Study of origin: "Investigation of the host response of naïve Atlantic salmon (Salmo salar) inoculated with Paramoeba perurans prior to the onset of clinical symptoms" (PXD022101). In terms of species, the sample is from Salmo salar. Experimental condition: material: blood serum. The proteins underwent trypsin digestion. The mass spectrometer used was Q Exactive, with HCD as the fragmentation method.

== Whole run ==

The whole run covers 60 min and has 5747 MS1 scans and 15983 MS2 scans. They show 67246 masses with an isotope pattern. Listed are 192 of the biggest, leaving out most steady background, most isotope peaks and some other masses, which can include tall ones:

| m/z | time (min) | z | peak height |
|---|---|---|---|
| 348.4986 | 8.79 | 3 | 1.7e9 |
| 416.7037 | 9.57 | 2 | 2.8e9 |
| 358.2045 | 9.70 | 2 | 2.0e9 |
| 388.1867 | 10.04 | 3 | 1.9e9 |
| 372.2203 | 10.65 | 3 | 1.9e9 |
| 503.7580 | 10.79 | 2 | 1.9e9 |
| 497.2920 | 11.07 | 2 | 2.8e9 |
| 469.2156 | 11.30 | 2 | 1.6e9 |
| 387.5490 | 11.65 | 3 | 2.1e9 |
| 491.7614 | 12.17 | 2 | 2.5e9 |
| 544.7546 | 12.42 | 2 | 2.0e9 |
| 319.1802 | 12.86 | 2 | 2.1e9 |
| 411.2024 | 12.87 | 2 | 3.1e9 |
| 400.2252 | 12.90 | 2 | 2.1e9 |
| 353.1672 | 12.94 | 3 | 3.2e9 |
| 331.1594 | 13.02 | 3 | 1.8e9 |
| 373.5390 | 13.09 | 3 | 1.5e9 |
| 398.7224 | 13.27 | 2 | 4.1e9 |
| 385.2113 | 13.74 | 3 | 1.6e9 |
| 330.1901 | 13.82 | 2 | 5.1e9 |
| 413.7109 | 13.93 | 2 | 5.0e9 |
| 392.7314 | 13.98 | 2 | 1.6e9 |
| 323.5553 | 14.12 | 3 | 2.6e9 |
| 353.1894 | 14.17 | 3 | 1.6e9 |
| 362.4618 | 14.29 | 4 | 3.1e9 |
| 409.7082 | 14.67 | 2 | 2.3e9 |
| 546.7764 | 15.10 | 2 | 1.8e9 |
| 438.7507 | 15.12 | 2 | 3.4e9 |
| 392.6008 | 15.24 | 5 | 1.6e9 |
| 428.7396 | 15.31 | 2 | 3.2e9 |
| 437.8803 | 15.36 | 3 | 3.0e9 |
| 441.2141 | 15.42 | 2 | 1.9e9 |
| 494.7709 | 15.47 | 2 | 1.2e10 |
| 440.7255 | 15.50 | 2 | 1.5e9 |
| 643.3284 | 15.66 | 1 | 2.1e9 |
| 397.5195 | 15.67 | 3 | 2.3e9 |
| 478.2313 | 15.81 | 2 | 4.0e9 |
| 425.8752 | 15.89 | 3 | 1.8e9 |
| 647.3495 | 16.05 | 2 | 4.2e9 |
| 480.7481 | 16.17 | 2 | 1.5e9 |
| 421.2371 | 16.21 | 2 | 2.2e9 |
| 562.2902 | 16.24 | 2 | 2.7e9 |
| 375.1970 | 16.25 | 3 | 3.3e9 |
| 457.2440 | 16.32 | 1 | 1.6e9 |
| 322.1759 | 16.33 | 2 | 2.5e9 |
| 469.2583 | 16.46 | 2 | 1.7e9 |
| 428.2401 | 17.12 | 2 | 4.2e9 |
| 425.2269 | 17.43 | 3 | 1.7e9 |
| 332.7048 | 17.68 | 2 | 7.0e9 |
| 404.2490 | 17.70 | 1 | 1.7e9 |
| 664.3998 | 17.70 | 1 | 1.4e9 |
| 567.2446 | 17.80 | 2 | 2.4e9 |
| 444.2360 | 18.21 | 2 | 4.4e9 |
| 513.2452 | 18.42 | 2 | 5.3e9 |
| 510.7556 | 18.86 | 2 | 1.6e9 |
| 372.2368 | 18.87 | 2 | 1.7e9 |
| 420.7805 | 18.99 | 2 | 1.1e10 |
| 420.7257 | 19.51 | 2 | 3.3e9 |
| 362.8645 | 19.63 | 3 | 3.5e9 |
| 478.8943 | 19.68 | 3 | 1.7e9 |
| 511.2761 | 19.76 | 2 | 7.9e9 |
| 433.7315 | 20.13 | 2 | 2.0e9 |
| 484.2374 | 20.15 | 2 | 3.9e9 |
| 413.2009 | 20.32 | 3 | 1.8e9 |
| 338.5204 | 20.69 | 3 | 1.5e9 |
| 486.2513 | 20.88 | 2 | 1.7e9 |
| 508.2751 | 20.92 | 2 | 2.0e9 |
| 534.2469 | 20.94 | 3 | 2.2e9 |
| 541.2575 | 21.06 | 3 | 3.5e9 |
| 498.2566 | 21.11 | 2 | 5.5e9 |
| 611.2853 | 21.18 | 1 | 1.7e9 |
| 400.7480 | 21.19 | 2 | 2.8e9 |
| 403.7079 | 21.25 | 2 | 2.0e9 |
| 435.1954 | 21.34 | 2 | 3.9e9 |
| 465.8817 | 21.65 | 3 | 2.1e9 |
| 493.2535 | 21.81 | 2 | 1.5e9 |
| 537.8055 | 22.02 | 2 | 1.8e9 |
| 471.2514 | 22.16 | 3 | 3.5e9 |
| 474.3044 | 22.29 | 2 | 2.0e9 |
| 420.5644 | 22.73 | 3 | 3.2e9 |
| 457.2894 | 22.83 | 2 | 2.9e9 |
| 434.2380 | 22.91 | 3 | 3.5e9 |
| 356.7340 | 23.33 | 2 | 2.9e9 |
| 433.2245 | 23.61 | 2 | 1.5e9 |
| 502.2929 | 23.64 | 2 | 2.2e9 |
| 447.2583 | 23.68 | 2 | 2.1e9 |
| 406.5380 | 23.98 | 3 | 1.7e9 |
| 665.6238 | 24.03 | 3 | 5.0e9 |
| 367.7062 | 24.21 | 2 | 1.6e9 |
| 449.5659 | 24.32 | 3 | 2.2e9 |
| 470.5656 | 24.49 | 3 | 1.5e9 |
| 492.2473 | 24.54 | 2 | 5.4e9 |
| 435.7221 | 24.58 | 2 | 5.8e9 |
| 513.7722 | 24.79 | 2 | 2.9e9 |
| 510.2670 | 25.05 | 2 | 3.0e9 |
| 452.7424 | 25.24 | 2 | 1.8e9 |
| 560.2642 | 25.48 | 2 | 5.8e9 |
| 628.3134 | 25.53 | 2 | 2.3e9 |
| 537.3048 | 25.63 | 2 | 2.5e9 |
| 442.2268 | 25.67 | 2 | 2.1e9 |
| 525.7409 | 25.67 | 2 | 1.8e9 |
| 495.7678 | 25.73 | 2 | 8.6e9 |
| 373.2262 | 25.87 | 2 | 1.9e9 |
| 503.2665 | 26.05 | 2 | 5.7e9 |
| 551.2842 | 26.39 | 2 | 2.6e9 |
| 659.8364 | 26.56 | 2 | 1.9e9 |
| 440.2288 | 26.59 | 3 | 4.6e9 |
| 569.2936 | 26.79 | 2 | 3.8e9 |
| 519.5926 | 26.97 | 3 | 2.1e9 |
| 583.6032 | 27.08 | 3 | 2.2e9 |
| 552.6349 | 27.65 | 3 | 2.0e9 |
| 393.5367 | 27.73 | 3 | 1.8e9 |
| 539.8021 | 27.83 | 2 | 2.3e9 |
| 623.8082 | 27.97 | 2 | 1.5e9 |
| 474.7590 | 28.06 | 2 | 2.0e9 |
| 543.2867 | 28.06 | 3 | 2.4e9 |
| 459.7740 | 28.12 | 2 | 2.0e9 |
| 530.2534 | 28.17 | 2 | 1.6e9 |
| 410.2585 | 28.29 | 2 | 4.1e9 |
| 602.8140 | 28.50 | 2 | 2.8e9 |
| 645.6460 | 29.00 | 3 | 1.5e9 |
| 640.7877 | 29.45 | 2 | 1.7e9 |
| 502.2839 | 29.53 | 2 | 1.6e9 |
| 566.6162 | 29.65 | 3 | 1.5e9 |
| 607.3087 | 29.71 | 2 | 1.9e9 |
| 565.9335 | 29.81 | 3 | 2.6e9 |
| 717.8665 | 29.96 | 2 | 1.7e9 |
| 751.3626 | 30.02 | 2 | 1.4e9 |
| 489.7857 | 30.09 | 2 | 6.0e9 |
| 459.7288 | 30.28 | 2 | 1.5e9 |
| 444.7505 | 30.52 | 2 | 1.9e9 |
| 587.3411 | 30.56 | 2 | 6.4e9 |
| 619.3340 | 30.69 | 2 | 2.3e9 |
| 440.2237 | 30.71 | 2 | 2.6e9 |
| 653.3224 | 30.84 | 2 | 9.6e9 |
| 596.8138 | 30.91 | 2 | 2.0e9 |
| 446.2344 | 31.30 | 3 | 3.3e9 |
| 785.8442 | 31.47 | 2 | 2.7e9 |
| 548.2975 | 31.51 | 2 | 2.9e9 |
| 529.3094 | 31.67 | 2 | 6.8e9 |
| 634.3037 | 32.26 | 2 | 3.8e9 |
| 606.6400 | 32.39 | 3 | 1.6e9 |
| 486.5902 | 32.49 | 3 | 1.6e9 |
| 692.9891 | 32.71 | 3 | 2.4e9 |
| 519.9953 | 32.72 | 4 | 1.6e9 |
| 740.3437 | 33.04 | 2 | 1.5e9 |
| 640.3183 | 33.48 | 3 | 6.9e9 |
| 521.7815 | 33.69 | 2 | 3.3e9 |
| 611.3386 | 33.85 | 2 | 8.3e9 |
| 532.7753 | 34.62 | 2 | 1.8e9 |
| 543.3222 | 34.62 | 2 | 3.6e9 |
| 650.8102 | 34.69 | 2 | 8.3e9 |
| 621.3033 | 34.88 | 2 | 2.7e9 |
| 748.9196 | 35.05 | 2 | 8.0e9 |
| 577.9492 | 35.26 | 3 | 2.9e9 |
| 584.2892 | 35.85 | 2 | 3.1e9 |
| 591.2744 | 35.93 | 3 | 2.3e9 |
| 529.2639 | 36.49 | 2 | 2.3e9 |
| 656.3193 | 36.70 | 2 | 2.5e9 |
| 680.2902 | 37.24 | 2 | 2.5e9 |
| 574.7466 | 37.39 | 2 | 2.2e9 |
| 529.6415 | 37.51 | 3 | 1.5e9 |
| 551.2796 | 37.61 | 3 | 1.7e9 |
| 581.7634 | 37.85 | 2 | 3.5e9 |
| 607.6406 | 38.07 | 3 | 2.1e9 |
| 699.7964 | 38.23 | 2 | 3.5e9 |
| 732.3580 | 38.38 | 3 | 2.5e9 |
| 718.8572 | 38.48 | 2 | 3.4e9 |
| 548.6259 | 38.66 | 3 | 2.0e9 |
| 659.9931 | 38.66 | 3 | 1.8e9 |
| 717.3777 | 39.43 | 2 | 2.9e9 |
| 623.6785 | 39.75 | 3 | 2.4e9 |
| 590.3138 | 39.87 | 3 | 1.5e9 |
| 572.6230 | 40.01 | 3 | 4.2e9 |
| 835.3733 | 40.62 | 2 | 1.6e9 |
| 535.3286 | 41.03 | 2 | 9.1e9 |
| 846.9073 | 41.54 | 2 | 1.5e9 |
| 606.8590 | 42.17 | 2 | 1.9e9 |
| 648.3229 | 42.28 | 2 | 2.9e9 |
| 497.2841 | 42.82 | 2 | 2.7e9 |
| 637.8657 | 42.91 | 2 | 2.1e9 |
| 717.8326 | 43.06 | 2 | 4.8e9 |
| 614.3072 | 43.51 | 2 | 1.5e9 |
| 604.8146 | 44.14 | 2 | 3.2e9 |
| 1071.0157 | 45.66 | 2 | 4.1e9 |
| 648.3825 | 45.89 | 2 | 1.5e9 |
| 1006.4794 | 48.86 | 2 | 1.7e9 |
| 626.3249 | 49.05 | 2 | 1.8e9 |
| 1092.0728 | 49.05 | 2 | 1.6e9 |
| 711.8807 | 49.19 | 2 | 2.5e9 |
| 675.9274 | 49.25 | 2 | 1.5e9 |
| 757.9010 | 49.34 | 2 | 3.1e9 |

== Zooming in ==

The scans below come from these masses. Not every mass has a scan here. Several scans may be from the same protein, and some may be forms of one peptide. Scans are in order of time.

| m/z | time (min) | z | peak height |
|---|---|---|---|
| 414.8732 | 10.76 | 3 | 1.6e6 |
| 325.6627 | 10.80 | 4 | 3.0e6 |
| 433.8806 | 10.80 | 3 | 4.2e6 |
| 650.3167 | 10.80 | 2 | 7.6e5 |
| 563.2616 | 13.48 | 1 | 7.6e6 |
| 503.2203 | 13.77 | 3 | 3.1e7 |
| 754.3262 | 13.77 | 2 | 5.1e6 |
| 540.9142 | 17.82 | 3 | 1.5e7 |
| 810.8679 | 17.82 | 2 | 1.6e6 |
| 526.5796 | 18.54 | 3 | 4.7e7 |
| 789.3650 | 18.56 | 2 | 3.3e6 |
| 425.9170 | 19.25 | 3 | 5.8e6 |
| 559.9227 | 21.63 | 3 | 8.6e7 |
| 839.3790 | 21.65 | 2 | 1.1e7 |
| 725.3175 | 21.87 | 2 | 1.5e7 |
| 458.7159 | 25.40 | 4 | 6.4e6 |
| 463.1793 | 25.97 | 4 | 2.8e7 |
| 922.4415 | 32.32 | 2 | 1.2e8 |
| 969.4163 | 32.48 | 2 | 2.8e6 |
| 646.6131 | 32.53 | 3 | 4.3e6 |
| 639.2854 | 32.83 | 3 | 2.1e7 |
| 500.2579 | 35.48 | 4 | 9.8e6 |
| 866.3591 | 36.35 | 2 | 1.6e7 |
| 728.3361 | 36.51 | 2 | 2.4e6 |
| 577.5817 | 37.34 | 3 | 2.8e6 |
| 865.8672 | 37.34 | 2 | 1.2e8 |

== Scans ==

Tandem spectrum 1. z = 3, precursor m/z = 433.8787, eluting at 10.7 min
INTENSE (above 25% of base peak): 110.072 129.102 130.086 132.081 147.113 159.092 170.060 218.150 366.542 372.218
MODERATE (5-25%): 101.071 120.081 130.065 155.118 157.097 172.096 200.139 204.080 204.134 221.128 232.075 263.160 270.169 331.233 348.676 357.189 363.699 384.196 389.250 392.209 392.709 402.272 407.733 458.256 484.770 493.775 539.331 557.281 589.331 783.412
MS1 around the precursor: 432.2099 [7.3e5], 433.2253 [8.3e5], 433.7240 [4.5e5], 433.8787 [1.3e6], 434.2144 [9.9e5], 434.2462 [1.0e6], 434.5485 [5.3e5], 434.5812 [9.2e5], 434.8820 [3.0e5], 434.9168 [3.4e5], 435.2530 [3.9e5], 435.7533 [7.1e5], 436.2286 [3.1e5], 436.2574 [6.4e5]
Plausible peptides:
- WC[+57.0215]AVGHAEK[+57.0215]GK (prob. 90%)
Protein: Serotransferrin-1 (tf1, P80426) (or a close relative)
Annotation: 147.11 is y1; 204.13 is y2; 389.25 is y3; 589.33 is y5; 363.70 is y6++; 783.41 is y7; 392.21 is y7++; 557.28 is y10++; 129.10 is y1-H2O; 130.09 is y1-NH3; 110.07 is imm. H; 159.09 is imm. W

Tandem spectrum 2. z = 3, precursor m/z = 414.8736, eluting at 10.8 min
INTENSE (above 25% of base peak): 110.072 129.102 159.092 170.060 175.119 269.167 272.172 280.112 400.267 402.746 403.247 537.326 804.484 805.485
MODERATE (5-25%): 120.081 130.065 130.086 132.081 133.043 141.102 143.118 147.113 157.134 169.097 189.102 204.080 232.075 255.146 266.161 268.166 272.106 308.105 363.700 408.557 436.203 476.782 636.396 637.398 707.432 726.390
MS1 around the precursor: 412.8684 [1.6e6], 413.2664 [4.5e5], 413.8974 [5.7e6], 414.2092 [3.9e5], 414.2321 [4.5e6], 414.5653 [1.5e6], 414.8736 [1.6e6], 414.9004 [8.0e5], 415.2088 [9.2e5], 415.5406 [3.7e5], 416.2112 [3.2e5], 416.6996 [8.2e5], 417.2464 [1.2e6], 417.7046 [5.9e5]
Against scan 1, the neutral mass is about 57.02 Da lighter. The peaks in common include that scan's y1. Shifted by that mass, divided by the ion's charge: scan 1's y7 to 726.39, y7++ to 363.70.
Plausible peptides:
- WC[+57.0215]AVGHAEKGK (prob. 60%)
- other (prob. 40%)
Protein: Serotransferrin-1 (tf1, P80426) (or a close relative), if the peptide is right
Annotation: 147.11 is y1; 726.39 is y7; 363.70 is y7++; 129.10 is y1-H2O; 130.09 is y1-NH3; 110.07 is imm. H; 133.04 is imm. C(cam); 159.09 is imm. W

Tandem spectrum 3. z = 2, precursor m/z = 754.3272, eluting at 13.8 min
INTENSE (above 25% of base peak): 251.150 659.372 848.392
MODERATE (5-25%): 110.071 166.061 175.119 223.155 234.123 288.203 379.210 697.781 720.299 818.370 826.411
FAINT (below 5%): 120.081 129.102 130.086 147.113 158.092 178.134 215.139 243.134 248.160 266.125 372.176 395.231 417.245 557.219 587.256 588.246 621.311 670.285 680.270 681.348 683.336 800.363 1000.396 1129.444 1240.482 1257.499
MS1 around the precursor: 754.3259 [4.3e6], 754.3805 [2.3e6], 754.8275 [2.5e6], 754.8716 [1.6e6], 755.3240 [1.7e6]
Plausible peptides:
- IHQETNDC[+57.0215]DFTK (prob. 99%)
Protein: Serotransferrin-1 (tf1, P80426) (or a close relative)
Annotation: 147.11 is y1; 248.16 is y2; 395.23 is y3; 670.29 is y5; 1000.40 is y8; 1129.44 is y9; 1257.50 is y10; 697.78 is y11++; 251.15 is b2; 379.21 is b3; 557.22 is b9++; 129.10 is y1-H2O; 130.09 is y1-NH3; 1240.48 is y10-NH3; 223.16 is a2; 110.07 is imm. H; 120.08 is imm. F

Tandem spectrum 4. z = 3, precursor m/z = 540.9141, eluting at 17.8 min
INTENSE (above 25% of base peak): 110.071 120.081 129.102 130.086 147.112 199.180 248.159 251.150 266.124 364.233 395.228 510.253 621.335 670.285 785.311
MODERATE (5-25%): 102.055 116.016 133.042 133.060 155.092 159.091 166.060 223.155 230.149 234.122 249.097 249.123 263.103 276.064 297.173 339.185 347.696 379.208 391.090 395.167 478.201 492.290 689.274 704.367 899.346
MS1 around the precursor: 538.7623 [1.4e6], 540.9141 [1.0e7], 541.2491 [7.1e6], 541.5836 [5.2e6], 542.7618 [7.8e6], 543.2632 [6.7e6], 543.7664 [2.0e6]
Relative to scan 3, this peptide measures about 113.08 Da heavier. The peaks in common include scan 3's y1, y2, y3 and y5. Moved by the same mass: scan 3's b2 to 364.23 (b3 here), b3 to 492.29 (b4 here).
Plausible peptides:
- LIHQETNDC[+57.0215]DFTK (prob. 90%)
- LHIQETNDC[+57.0215]DFTK (prob. 5%)
Protein: Serotransferrin-1 (tf1, P80426) (or a close relative)
Annotation (first sequence): 147.11 is y1; 248.16 is y2; 395.23 is y3; 510.25 is y4; 670.29 is y5; 785.31 is y6; 899.35 is y7; 364.23 is b3; 492.29 is b4; 621.34 is b5; 129.10 is y1-H2O; 130.09 is y1-NH3; 230.15 is y2-H2O; 689.27 is y11-NH3++; 704.37 is b6-H2O; 199.18 is a2; 223.16 is internal IH-CO; 249.12 is internal FT; 251.15 is internal IH; 263.10 is internal DF; 266.12 is internal HQ; 276.06 is internal DC[+57.0215]; 379.21 is internal IHQ; 391.09 is internal DC[+57.0215]D; 395.17 is internal HQE; 102.06 is imm. E; 110.07 is imm. H; 120.08 is imm. F; 133.04 is imm. C(cam)

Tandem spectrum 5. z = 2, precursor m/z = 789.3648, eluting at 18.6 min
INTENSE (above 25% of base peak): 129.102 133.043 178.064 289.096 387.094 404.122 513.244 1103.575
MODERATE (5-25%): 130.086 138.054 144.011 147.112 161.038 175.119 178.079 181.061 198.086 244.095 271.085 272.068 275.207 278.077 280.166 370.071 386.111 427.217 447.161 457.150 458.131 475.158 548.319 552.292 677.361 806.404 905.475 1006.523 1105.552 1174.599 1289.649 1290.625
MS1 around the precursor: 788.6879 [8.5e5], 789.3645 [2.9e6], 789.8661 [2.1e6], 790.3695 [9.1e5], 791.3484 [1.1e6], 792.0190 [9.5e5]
Plausible peptides:
- C[+57.0215]QDAPTVEEC[+57.0215]IKK (prob. 99%)
Protein: Serotransferrin-1 (tf1, P80426) (or a close relative)
Annotation: 147.11 is y1; 275.21 is y2; 548.32 is y4; 677.36 is y5; 806.40 is y6; 905.48 is y7; 1006.52 is y8; 1103.58 is y9; 552.29 is y9++; 1174.60 is y10; 1289.65 is y11; 289.10 is b2; 404.12 is b3; 475.16 is b4; 129.10 is y1-H2O; 130.09 is y1-NH3; 271.09 is b2-H2O; 272.07 is b2-NH3; 386.11 is b3-H2O; 387.09 is b3-NH3; 457.15 is b4-H2O; 458.13 is b4-NH3; 133.04 is a1; 447.16 is a4; 427.22 is internal PTVE

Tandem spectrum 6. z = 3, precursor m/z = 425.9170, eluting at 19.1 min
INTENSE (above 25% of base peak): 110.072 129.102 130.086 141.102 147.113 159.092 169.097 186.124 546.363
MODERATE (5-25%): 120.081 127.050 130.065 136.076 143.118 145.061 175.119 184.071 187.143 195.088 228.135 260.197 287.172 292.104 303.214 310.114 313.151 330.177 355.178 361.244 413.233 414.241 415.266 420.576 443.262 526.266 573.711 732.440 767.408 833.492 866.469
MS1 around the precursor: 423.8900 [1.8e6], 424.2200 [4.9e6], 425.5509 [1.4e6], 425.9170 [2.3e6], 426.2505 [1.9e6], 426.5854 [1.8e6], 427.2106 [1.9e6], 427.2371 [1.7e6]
Plausible peptides:
- KGSGLTWK[+57.0215]TLK (prob. 90%)
Protein: Serotransferrin-1 (tf1, P80426) (or a close relative)
Annotation: 147.11 is y1; 260.20 is y2; 361.24 is y3; 546.36 is y4; 732.44 is y5; 833.49 is y6; 186.12 is b2; 330.18 is b4; 443.26 is b5; 129.10 is y1-H2O; 130.09 is y1-NH3; 169.10 is b2-NH3; 313.15 is b4-NH3; 415.27 is a5; 127.05 is internal GS-H2O; 145.06 is internal GS; 287.17 is internal K[+57.0215]T; 159.09 is imm. W

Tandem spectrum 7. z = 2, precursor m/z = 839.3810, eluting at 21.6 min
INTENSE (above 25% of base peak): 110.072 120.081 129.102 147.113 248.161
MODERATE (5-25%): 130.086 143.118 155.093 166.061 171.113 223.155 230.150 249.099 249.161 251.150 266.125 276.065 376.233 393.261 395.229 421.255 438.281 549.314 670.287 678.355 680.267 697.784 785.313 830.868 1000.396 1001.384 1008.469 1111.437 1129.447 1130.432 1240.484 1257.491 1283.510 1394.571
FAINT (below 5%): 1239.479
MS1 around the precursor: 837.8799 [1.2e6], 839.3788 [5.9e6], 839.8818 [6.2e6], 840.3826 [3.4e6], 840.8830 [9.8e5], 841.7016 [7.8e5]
Compared with scan 4, this peptide measures about 57.03 Da heavier. Recurring here: that scan's y1, y2, y3, y5 and y6. Moved by the same mass: that scan's b3 to 421.26 (b4 here), b4 to 549.31 (b5 here), b5 to 678.36 (b6 here).
Plausible peptides:
- GLIHQETNDC[+57.0215]DFTK (prob. 99%)
Protein: Serotransferrin-1 (tf1, P80426) (or a close relative)
Annotation: 147.11 is y1; 248.16 is y2; 395.23 is y3; 670.29 is y5; 785.31 is y6; 1000.40 is y8; 1129.45 is y9; 1394.57 is y11; 697.78 is y11++; 171.11 is b2; 421.26 is b4; 549.31 is b5; 678.36 is b6; 1008.47 is b9; 129.10 is y1-H2O; 130.09 is y1-NH3; 230.15 is y2-H2O; 1111.44 is y9-H2O; 1240.48 is y10-NH3; 143.12 is a2; 393.26 is a4; 830.87 is prec-NH3++; 223.16 is internal IH-CO; 251.15 is internal IH; 266.13 is internal HQ; 276.07 is internal DC[+57.0215]; 110.07 is imm. H; 120.08 is imm. F

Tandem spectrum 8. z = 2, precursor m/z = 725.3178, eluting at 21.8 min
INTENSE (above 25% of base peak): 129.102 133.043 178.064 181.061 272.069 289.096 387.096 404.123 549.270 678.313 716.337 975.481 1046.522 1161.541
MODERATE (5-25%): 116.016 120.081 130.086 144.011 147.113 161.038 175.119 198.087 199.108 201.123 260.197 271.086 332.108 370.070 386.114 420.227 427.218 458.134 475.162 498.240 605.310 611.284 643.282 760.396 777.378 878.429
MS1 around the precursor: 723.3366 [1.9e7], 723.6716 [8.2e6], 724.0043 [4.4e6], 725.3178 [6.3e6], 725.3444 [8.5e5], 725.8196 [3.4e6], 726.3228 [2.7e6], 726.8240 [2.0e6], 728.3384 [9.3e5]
Against scan 5, this peptide measures about 128.09 Da lighter. Shared peaks include that scan's b2, b3, b4 and y1. Shifted by that mass: that scan's y4 to 420.23 (y3 here), y5 to 549.27 (y4 here), y6 to 678.31 (y5 here), y7 to 777.38 (y6 here), y8 to 878.43 (y7 here).
Plausible peptides:
- C[+57.0215]QDAPTVEEC[+57.0215]IK (prob. 99%)
Protein: Serotransferrin-1 (tf1, P80426) (or a close relative)
Annotation: 147.11 is y1; 260.20 is y2; 420.23 is y3; 549.27 is y4; 678.31 is y5; 777.38 is y6; 878.43 is y7; 975.48 is y8; 1046.52 is y9; 1161.54 is y10; 289.10 is b2; 404.12 is b3; 475.16 is b4; 129.10 is y1-H2O; 130.09 is y1-NH3; 271.09 is b2-H2O; 272.07 is b2-NH3; 386.11 is b3-H2O; 387.10 is b3-NH3; 458.13 is b4-NH3; 133.04 is a1; 199.11 is internal PT; 201.12 is internal TV; 427.22 is internal PTVE

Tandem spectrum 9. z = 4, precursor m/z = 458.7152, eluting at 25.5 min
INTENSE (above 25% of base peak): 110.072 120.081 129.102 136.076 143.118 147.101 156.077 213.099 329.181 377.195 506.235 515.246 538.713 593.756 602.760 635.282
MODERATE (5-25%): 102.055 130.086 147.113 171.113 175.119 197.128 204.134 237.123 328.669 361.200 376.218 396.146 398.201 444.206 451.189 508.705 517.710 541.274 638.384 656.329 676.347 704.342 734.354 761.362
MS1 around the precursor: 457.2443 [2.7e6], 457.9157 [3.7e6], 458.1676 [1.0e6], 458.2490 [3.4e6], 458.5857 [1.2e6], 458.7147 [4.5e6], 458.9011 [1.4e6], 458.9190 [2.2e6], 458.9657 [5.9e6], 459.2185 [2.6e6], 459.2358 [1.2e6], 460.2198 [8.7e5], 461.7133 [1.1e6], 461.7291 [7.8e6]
Plausible peptides:
- KEADAIAVDGGEVYTAGK, carrying a calcium ion in place of two protons (+37.947 Da) at an undetermined site (prob. 40%)
- other (prob. 60%)
Protein: Serotransferrin-1 (tf1, P80426) (or a close relative), if the peptide is right
Annotation: 147.11 is y1; 204.13 is y2; 376.22 is y4; 517.71 is y10++; 602.76 is y12++; 329.18 is b3; 444.21 is b4; 515.25 is b5; 129.10 is y1-H2O; 130.09 is y1-NH3; 451.19 is y9-H2O++; 508.71 is y10-H2O++; 593.76 is y12-H2O++; 102.06 is imm. E; 136.08 is imm. Y

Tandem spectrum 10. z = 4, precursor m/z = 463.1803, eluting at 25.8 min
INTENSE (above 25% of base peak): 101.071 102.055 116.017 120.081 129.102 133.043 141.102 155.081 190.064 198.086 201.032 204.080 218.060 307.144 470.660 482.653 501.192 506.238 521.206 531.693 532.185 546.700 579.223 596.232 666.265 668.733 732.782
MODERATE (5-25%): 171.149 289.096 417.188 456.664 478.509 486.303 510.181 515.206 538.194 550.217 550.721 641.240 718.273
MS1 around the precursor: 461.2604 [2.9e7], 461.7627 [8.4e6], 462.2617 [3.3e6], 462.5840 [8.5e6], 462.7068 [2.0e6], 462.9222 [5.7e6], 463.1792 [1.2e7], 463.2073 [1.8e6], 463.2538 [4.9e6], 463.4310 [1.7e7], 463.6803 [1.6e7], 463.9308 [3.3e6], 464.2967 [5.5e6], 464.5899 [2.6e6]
Plausible peptides: not identified

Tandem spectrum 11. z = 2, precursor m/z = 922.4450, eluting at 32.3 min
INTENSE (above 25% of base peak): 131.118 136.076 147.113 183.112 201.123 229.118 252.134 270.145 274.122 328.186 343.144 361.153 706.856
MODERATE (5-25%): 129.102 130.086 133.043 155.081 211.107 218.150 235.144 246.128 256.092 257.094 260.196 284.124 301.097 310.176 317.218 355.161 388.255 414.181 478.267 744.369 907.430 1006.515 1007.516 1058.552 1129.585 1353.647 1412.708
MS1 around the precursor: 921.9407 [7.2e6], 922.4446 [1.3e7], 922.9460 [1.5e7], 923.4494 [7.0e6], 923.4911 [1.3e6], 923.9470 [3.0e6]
Plausible peptides:
- LC[+57.0215]SAPGEASSYYAVAVAK (prob. 99%)
Protein: Serotransferrin-1 (tf1, P80426) (or a close relative)
Annotation: 147.11 is y1; 218.15 is y2; 317.22 is y3; 388.26 is y4; 1058.55 is y10; 1129.59 is y11; 1412.71 is y14; 706.86 is y14++; 274.12 is b2; 361.15 is b3; 129.10 is y1-H2O; 130.09 is y1-NH3; 201.12 is y2-NH3; 343.14 is b3-H2O; 414.18 is b4-H2O; 246.13 is a2; 155.08 is internal PG; 284.12 is internal PGE; 355.16 is internal APGE; 133.04 is imm. C(cam); 136.08 is imm. Y

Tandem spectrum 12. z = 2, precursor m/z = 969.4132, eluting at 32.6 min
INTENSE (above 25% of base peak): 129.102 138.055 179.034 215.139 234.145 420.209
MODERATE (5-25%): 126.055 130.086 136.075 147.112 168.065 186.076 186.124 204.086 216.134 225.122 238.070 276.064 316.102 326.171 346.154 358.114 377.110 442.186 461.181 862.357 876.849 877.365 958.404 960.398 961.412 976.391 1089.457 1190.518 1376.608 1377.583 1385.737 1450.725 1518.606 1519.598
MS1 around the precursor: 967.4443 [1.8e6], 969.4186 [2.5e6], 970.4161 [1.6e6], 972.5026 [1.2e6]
Plausible peptides:
- GKC[+57.0215]DTWTINSFADGESK and a sodium ion in place of a proton (+21.982 Da), position not fixed by the fragments (prob. 90%)
Protein: Serotransferrin-1 (tf1, P80426) (or a close relative)
Annotation: 147.11 is y1; 234.15 is y2; 420.21 is y4; 862.36 is y8; 976.39 is y9; 1190.52 is y11; 1376.61 is y12; 876.85 is y15++; 186.12 is b2; 346.15 is b3; 461.18 is b4; 1518.61 is b13; 129.10 is y1-H2O; 130.09 is y1-NH3; 216.13 is y2-H2O; 960.40 is prec-H2O++; 377.11 is internal C[+57.0215]DT; 1519.60 is b13 M+1

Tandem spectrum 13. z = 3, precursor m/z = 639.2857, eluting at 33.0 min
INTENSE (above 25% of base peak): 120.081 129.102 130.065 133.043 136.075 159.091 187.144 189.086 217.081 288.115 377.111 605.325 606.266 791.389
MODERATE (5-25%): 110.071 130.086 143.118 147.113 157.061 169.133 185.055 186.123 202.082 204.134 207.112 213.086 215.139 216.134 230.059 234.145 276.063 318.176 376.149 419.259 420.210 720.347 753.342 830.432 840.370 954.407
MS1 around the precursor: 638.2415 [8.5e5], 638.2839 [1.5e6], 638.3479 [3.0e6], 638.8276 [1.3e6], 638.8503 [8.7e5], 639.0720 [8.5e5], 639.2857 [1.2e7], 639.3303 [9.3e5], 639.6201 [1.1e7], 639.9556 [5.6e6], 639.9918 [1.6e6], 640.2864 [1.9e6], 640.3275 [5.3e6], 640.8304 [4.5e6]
Compared with scan 12, the neutral mass is about 21.98 Da lighter. Shared peaks include scan 12's b2, y1, y2 and y4. Shifted by that mass: scan 12's y8 to 840.37, y9 to 954.41.
Plausible peptides:
- GKC[+57.0215]DTWTINSFADGESK (prob. 99%)
Protein: Serotransferrin-1 (tf1, P80426) (or a close relative)
Annotation: 147.11 is y1; 234.15 is y2; 420.21 is y4; 606.27 is y6; 753.34 is y7; 840.37 is y8; 954.41 is y9; 186.12 is b2; 129.10 is y1-H2O; 130.09 is y1-NH3; 216.13 is y2-H2O; 377.11 is internal C[+57.0215]DT; 120.08 is imm. F; 133.04 is imm. C(cam); 159.09 is imm. W

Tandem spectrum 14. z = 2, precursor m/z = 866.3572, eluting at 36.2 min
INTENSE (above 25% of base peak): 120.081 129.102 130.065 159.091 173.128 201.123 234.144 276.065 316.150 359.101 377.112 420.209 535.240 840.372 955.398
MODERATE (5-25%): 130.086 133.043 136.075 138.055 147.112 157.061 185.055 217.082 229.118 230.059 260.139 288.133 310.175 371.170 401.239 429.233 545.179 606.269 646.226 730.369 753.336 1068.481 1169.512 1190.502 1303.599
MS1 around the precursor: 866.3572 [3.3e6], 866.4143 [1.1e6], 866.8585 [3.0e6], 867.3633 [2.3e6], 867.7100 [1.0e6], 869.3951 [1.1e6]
Against scan 13, this peptide measures about 184.14 Da lighter. The peaks in common include scan 13's y1, y2, y4, y6, y7 and y8.
Plausible peptides:
- C[+57.0215]DTWTIN[+0.9840]SFADGESK (prob. 99%)
Protein: Serotransferrin-1 (tf1, P80426) (or a close relative)
Annotation: 147.11 is y1; 234.14 is y2; 420.21 is y4; 535.24 is y5; 606.27 is y6; 753.34 is y7; 840.37 is y8; 955.40 is y9; 1068.48 is y10; 276.07 is b2; 377.11 is b3; 129.10 is y1-H2O; 130.09 is y1-NH3; 359.10 is b3-H2O; 545.18 is b4-H2O; 646.23 is b5-H2O; 133.04 is a1; 201.12 is internal IN[+0.9840]-CO; 217.08 is internal DT; 229.12 is internal IN[+0.9840]; 260.14 is internal TW-CO; 288.13 is internal TW; 316.15 is internal IN[+0.9840]S; 120.08 is imm. F; 159.09 is imm. W

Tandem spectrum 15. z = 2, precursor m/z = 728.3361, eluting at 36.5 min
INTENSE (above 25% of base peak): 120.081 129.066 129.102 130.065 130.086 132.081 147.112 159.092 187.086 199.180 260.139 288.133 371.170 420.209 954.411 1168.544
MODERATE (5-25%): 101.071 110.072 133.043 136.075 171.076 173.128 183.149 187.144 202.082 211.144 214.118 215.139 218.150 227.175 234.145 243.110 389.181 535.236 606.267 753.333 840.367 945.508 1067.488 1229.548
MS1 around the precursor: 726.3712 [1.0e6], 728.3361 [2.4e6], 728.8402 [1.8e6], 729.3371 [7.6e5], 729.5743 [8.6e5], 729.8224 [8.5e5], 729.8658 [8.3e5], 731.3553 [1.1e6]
Relative to scan 13, the neutral mass is about 460.18 Da lighter. Shared peaks include scan 13's y1, y2, y4, y6, y7, y8 and y9.
Plausible peptides:
- TWTINSFADGESK (prob. 99%)
Protein: Serotransferrin-1 (tf1, P80426) (or a close relative)
Annotation: 147.11 is y1; 234.15 is y2; 420.21 is y4; 535.24 is y5; 606.27 is y6; 753.33 is y7; 840.37 is y8; 954.41 is y9; 1067.49 is y10; 1168.54 is y11; 288.13 is b2; 389.18 is b3; 129.10 is y1-H2O; 130.09 is y1-NH3; 371.17 is b3-H2O; 260.14 is a2; 187.14 is internal TI-CO; 202.08 is internal NS; 215.14 is internal TI; 120.08 is imm. F; 159.09 is imm. W

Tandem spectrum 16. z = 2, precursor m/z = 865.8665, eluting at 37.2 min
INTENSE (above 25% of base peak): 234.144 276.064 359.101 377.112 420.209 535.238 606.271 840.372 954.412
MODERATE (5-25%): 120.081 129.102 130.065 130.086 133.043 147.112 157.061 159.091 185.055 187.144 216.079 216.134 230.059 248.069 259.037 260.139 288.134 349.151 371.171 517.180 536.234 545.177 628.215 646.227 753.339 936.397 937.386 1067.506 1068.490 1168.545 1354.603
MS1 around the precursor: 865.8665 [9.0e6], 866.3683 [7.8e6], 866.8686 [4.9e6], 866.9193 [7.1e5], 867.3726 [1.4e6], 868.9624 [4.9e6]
Compared with scan 14, the neutral mass is about 0.98 Da lighter. Recurring here: scan 14's b3, y1, y2, y4, y5, y6, y7 and y8. Shifted by that mass: that scan's y9 to 954.41, y10 to 1067.51.
Plausible peptides:
- C[+57.0215]DTWTINSFADGESK (prob. 99%)
Protein: Serotransferrin-1 (tf1, P80426) (or a close relative)
Annotation: 147.11 is y1; 234.14 is y2; 420.21 is y4; 535.24 is y5; 606.27 is y6; 753.34 is y7; 840.37 is y8; 954.41 is y9; 1067.51 is y10; 1168.55 is y11; 276.06 is b2; 377.11 is b3; 129.10 is y1-H2O; 130.09 is y1-NH3; 216.13 is y2-H2O; 936.40 is y9-H2O; 937.39 is y9-NH3; 359.10 is b3-H2O; 545.18 is b4-H2O; 646.23 is b5-H2O; 133.04 is a1; 248.07 is a2; 260.14 is internal TW-CO; 288.13 is internal TW; 349.15 is internal NSF; 120.08 is imm. F; 159.09 is imm. W

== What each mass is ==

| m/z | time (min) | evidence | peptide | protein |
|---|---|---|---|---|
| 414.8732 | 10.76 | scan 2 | WC[+57.0215]AVGHAEKGK (uncertain) | tf1 (or a close relative), if the peptide is right |
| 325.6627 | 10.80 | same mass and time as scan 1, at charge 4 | WC[+57.0215]AVGHAEK[+57.0215]GK | tf1 (or a close relative) |
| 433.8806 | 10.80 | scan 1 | WC[+57.0215]AVGHAEK[+57.0215]GK | tf1 (or a close relative) |
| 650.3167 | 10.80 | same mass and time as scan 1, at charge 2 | WC[+57.0215]AVGHAEK[+57.0215]GK | tf1 (or a close relative) |
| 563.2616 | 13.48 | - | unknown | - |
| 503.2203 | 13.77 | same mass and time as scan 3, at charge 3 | IHQETNDC[+57.0215]DFTK | tf1 (or a close relative) |
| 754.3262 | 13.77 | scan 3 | IHQETNDC[+57.0215]DFTK | tf1 (or a close relative) |
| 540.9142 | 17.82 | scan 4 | LIHQETNDC[+57.0215]DFTK | tf1 (or a close relative) |
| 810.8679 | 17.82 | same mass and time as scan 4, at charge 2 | LIHQETNDC[+57.0215]DFTK | tf1 (or a close relative) |
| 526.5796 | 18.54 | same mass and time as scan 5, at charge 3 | C[+57.0215]QDAPTVEEC[+57.0215]IKK | tf1 (or a close relative) |
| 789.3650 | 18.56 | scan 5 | C[+57.0215]QDAPTVEEC[+57.0215]IKK | tf1 (or a close relative) |
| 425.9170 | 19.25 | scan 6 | KGSGLTWK[+57.0215]TLK | tf1 (or a close relative) |
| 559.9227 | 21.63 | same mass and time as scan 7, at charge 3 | GLIHQETNDC[+57.0215]DFTK | tf1 (or a close relative) |
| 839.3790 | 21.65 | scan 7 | GLIHQETNDC[+57.0215]DFTK | tf1 (or a close relative) |
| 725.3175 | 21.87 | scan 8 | C[+57.0215]QDAPTVEEC[+57.0215]IK | tf1 (or a close relative) |
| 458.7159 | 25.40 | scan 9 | KEADAIAVDGGEVYTAGK, carrying a calcium ion in place of two protons (+37.947 Da) at an undetermined site (only a guess) | tf1 (or a close relative), if the peptide is right |
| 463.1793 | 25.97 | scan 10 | unknown | - |
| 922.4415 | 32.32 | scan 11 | LC[+57.0215]SAPGEASSYYAVAVAK | tf1 (or a close relative) |
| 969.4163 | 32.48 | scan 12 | GKC[+57.0215]DTWTINSFADGESK with a sodium ion in place of a proton (+21.982 Da); the site is not settled | tf1 (or a close relative) |
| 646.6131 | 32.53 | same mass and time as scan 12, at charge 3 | GKC[+57.0215]DTWTINSFADGESK with a sodium ion in place of a proton (+21.982 Da); the site is not settled | tf1 (or a close relative) |
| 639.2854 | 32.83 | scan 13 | GKC[+57.0215]DTWTINSFADGESK | tf1 (or a close relative) |
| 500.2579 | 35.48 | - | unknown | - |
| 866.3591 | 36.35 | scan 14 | C[+57.0215]DTWTIN[+0.9840]SFADGESK | tf1 (or a close relative) |
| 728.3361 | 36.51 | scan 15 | TWTINSFADGESK | tf1 (or a close relative) |
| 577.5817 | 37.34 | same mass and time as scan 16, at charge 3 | C[+57.0215]DTWTINSFADGESK | tf1 (or a close relative) |
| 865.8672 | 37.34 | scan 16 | C[+57.0215]DTWTINSFADGESK | tf1 (or a close relative) |

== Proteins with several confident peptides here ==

- Scans 1, 3, 4, 5, 6, 7, 8, 11, 12, 13, 14, 15 and 16: 11 peptides of Serotransferrin-1 (tf1, P80426). These scans cover residues 342-367, 370-382, 418-446 and 466-479 of its 690 residues. Each could also come from a close relative. Scans 2 and 9 may belong here too.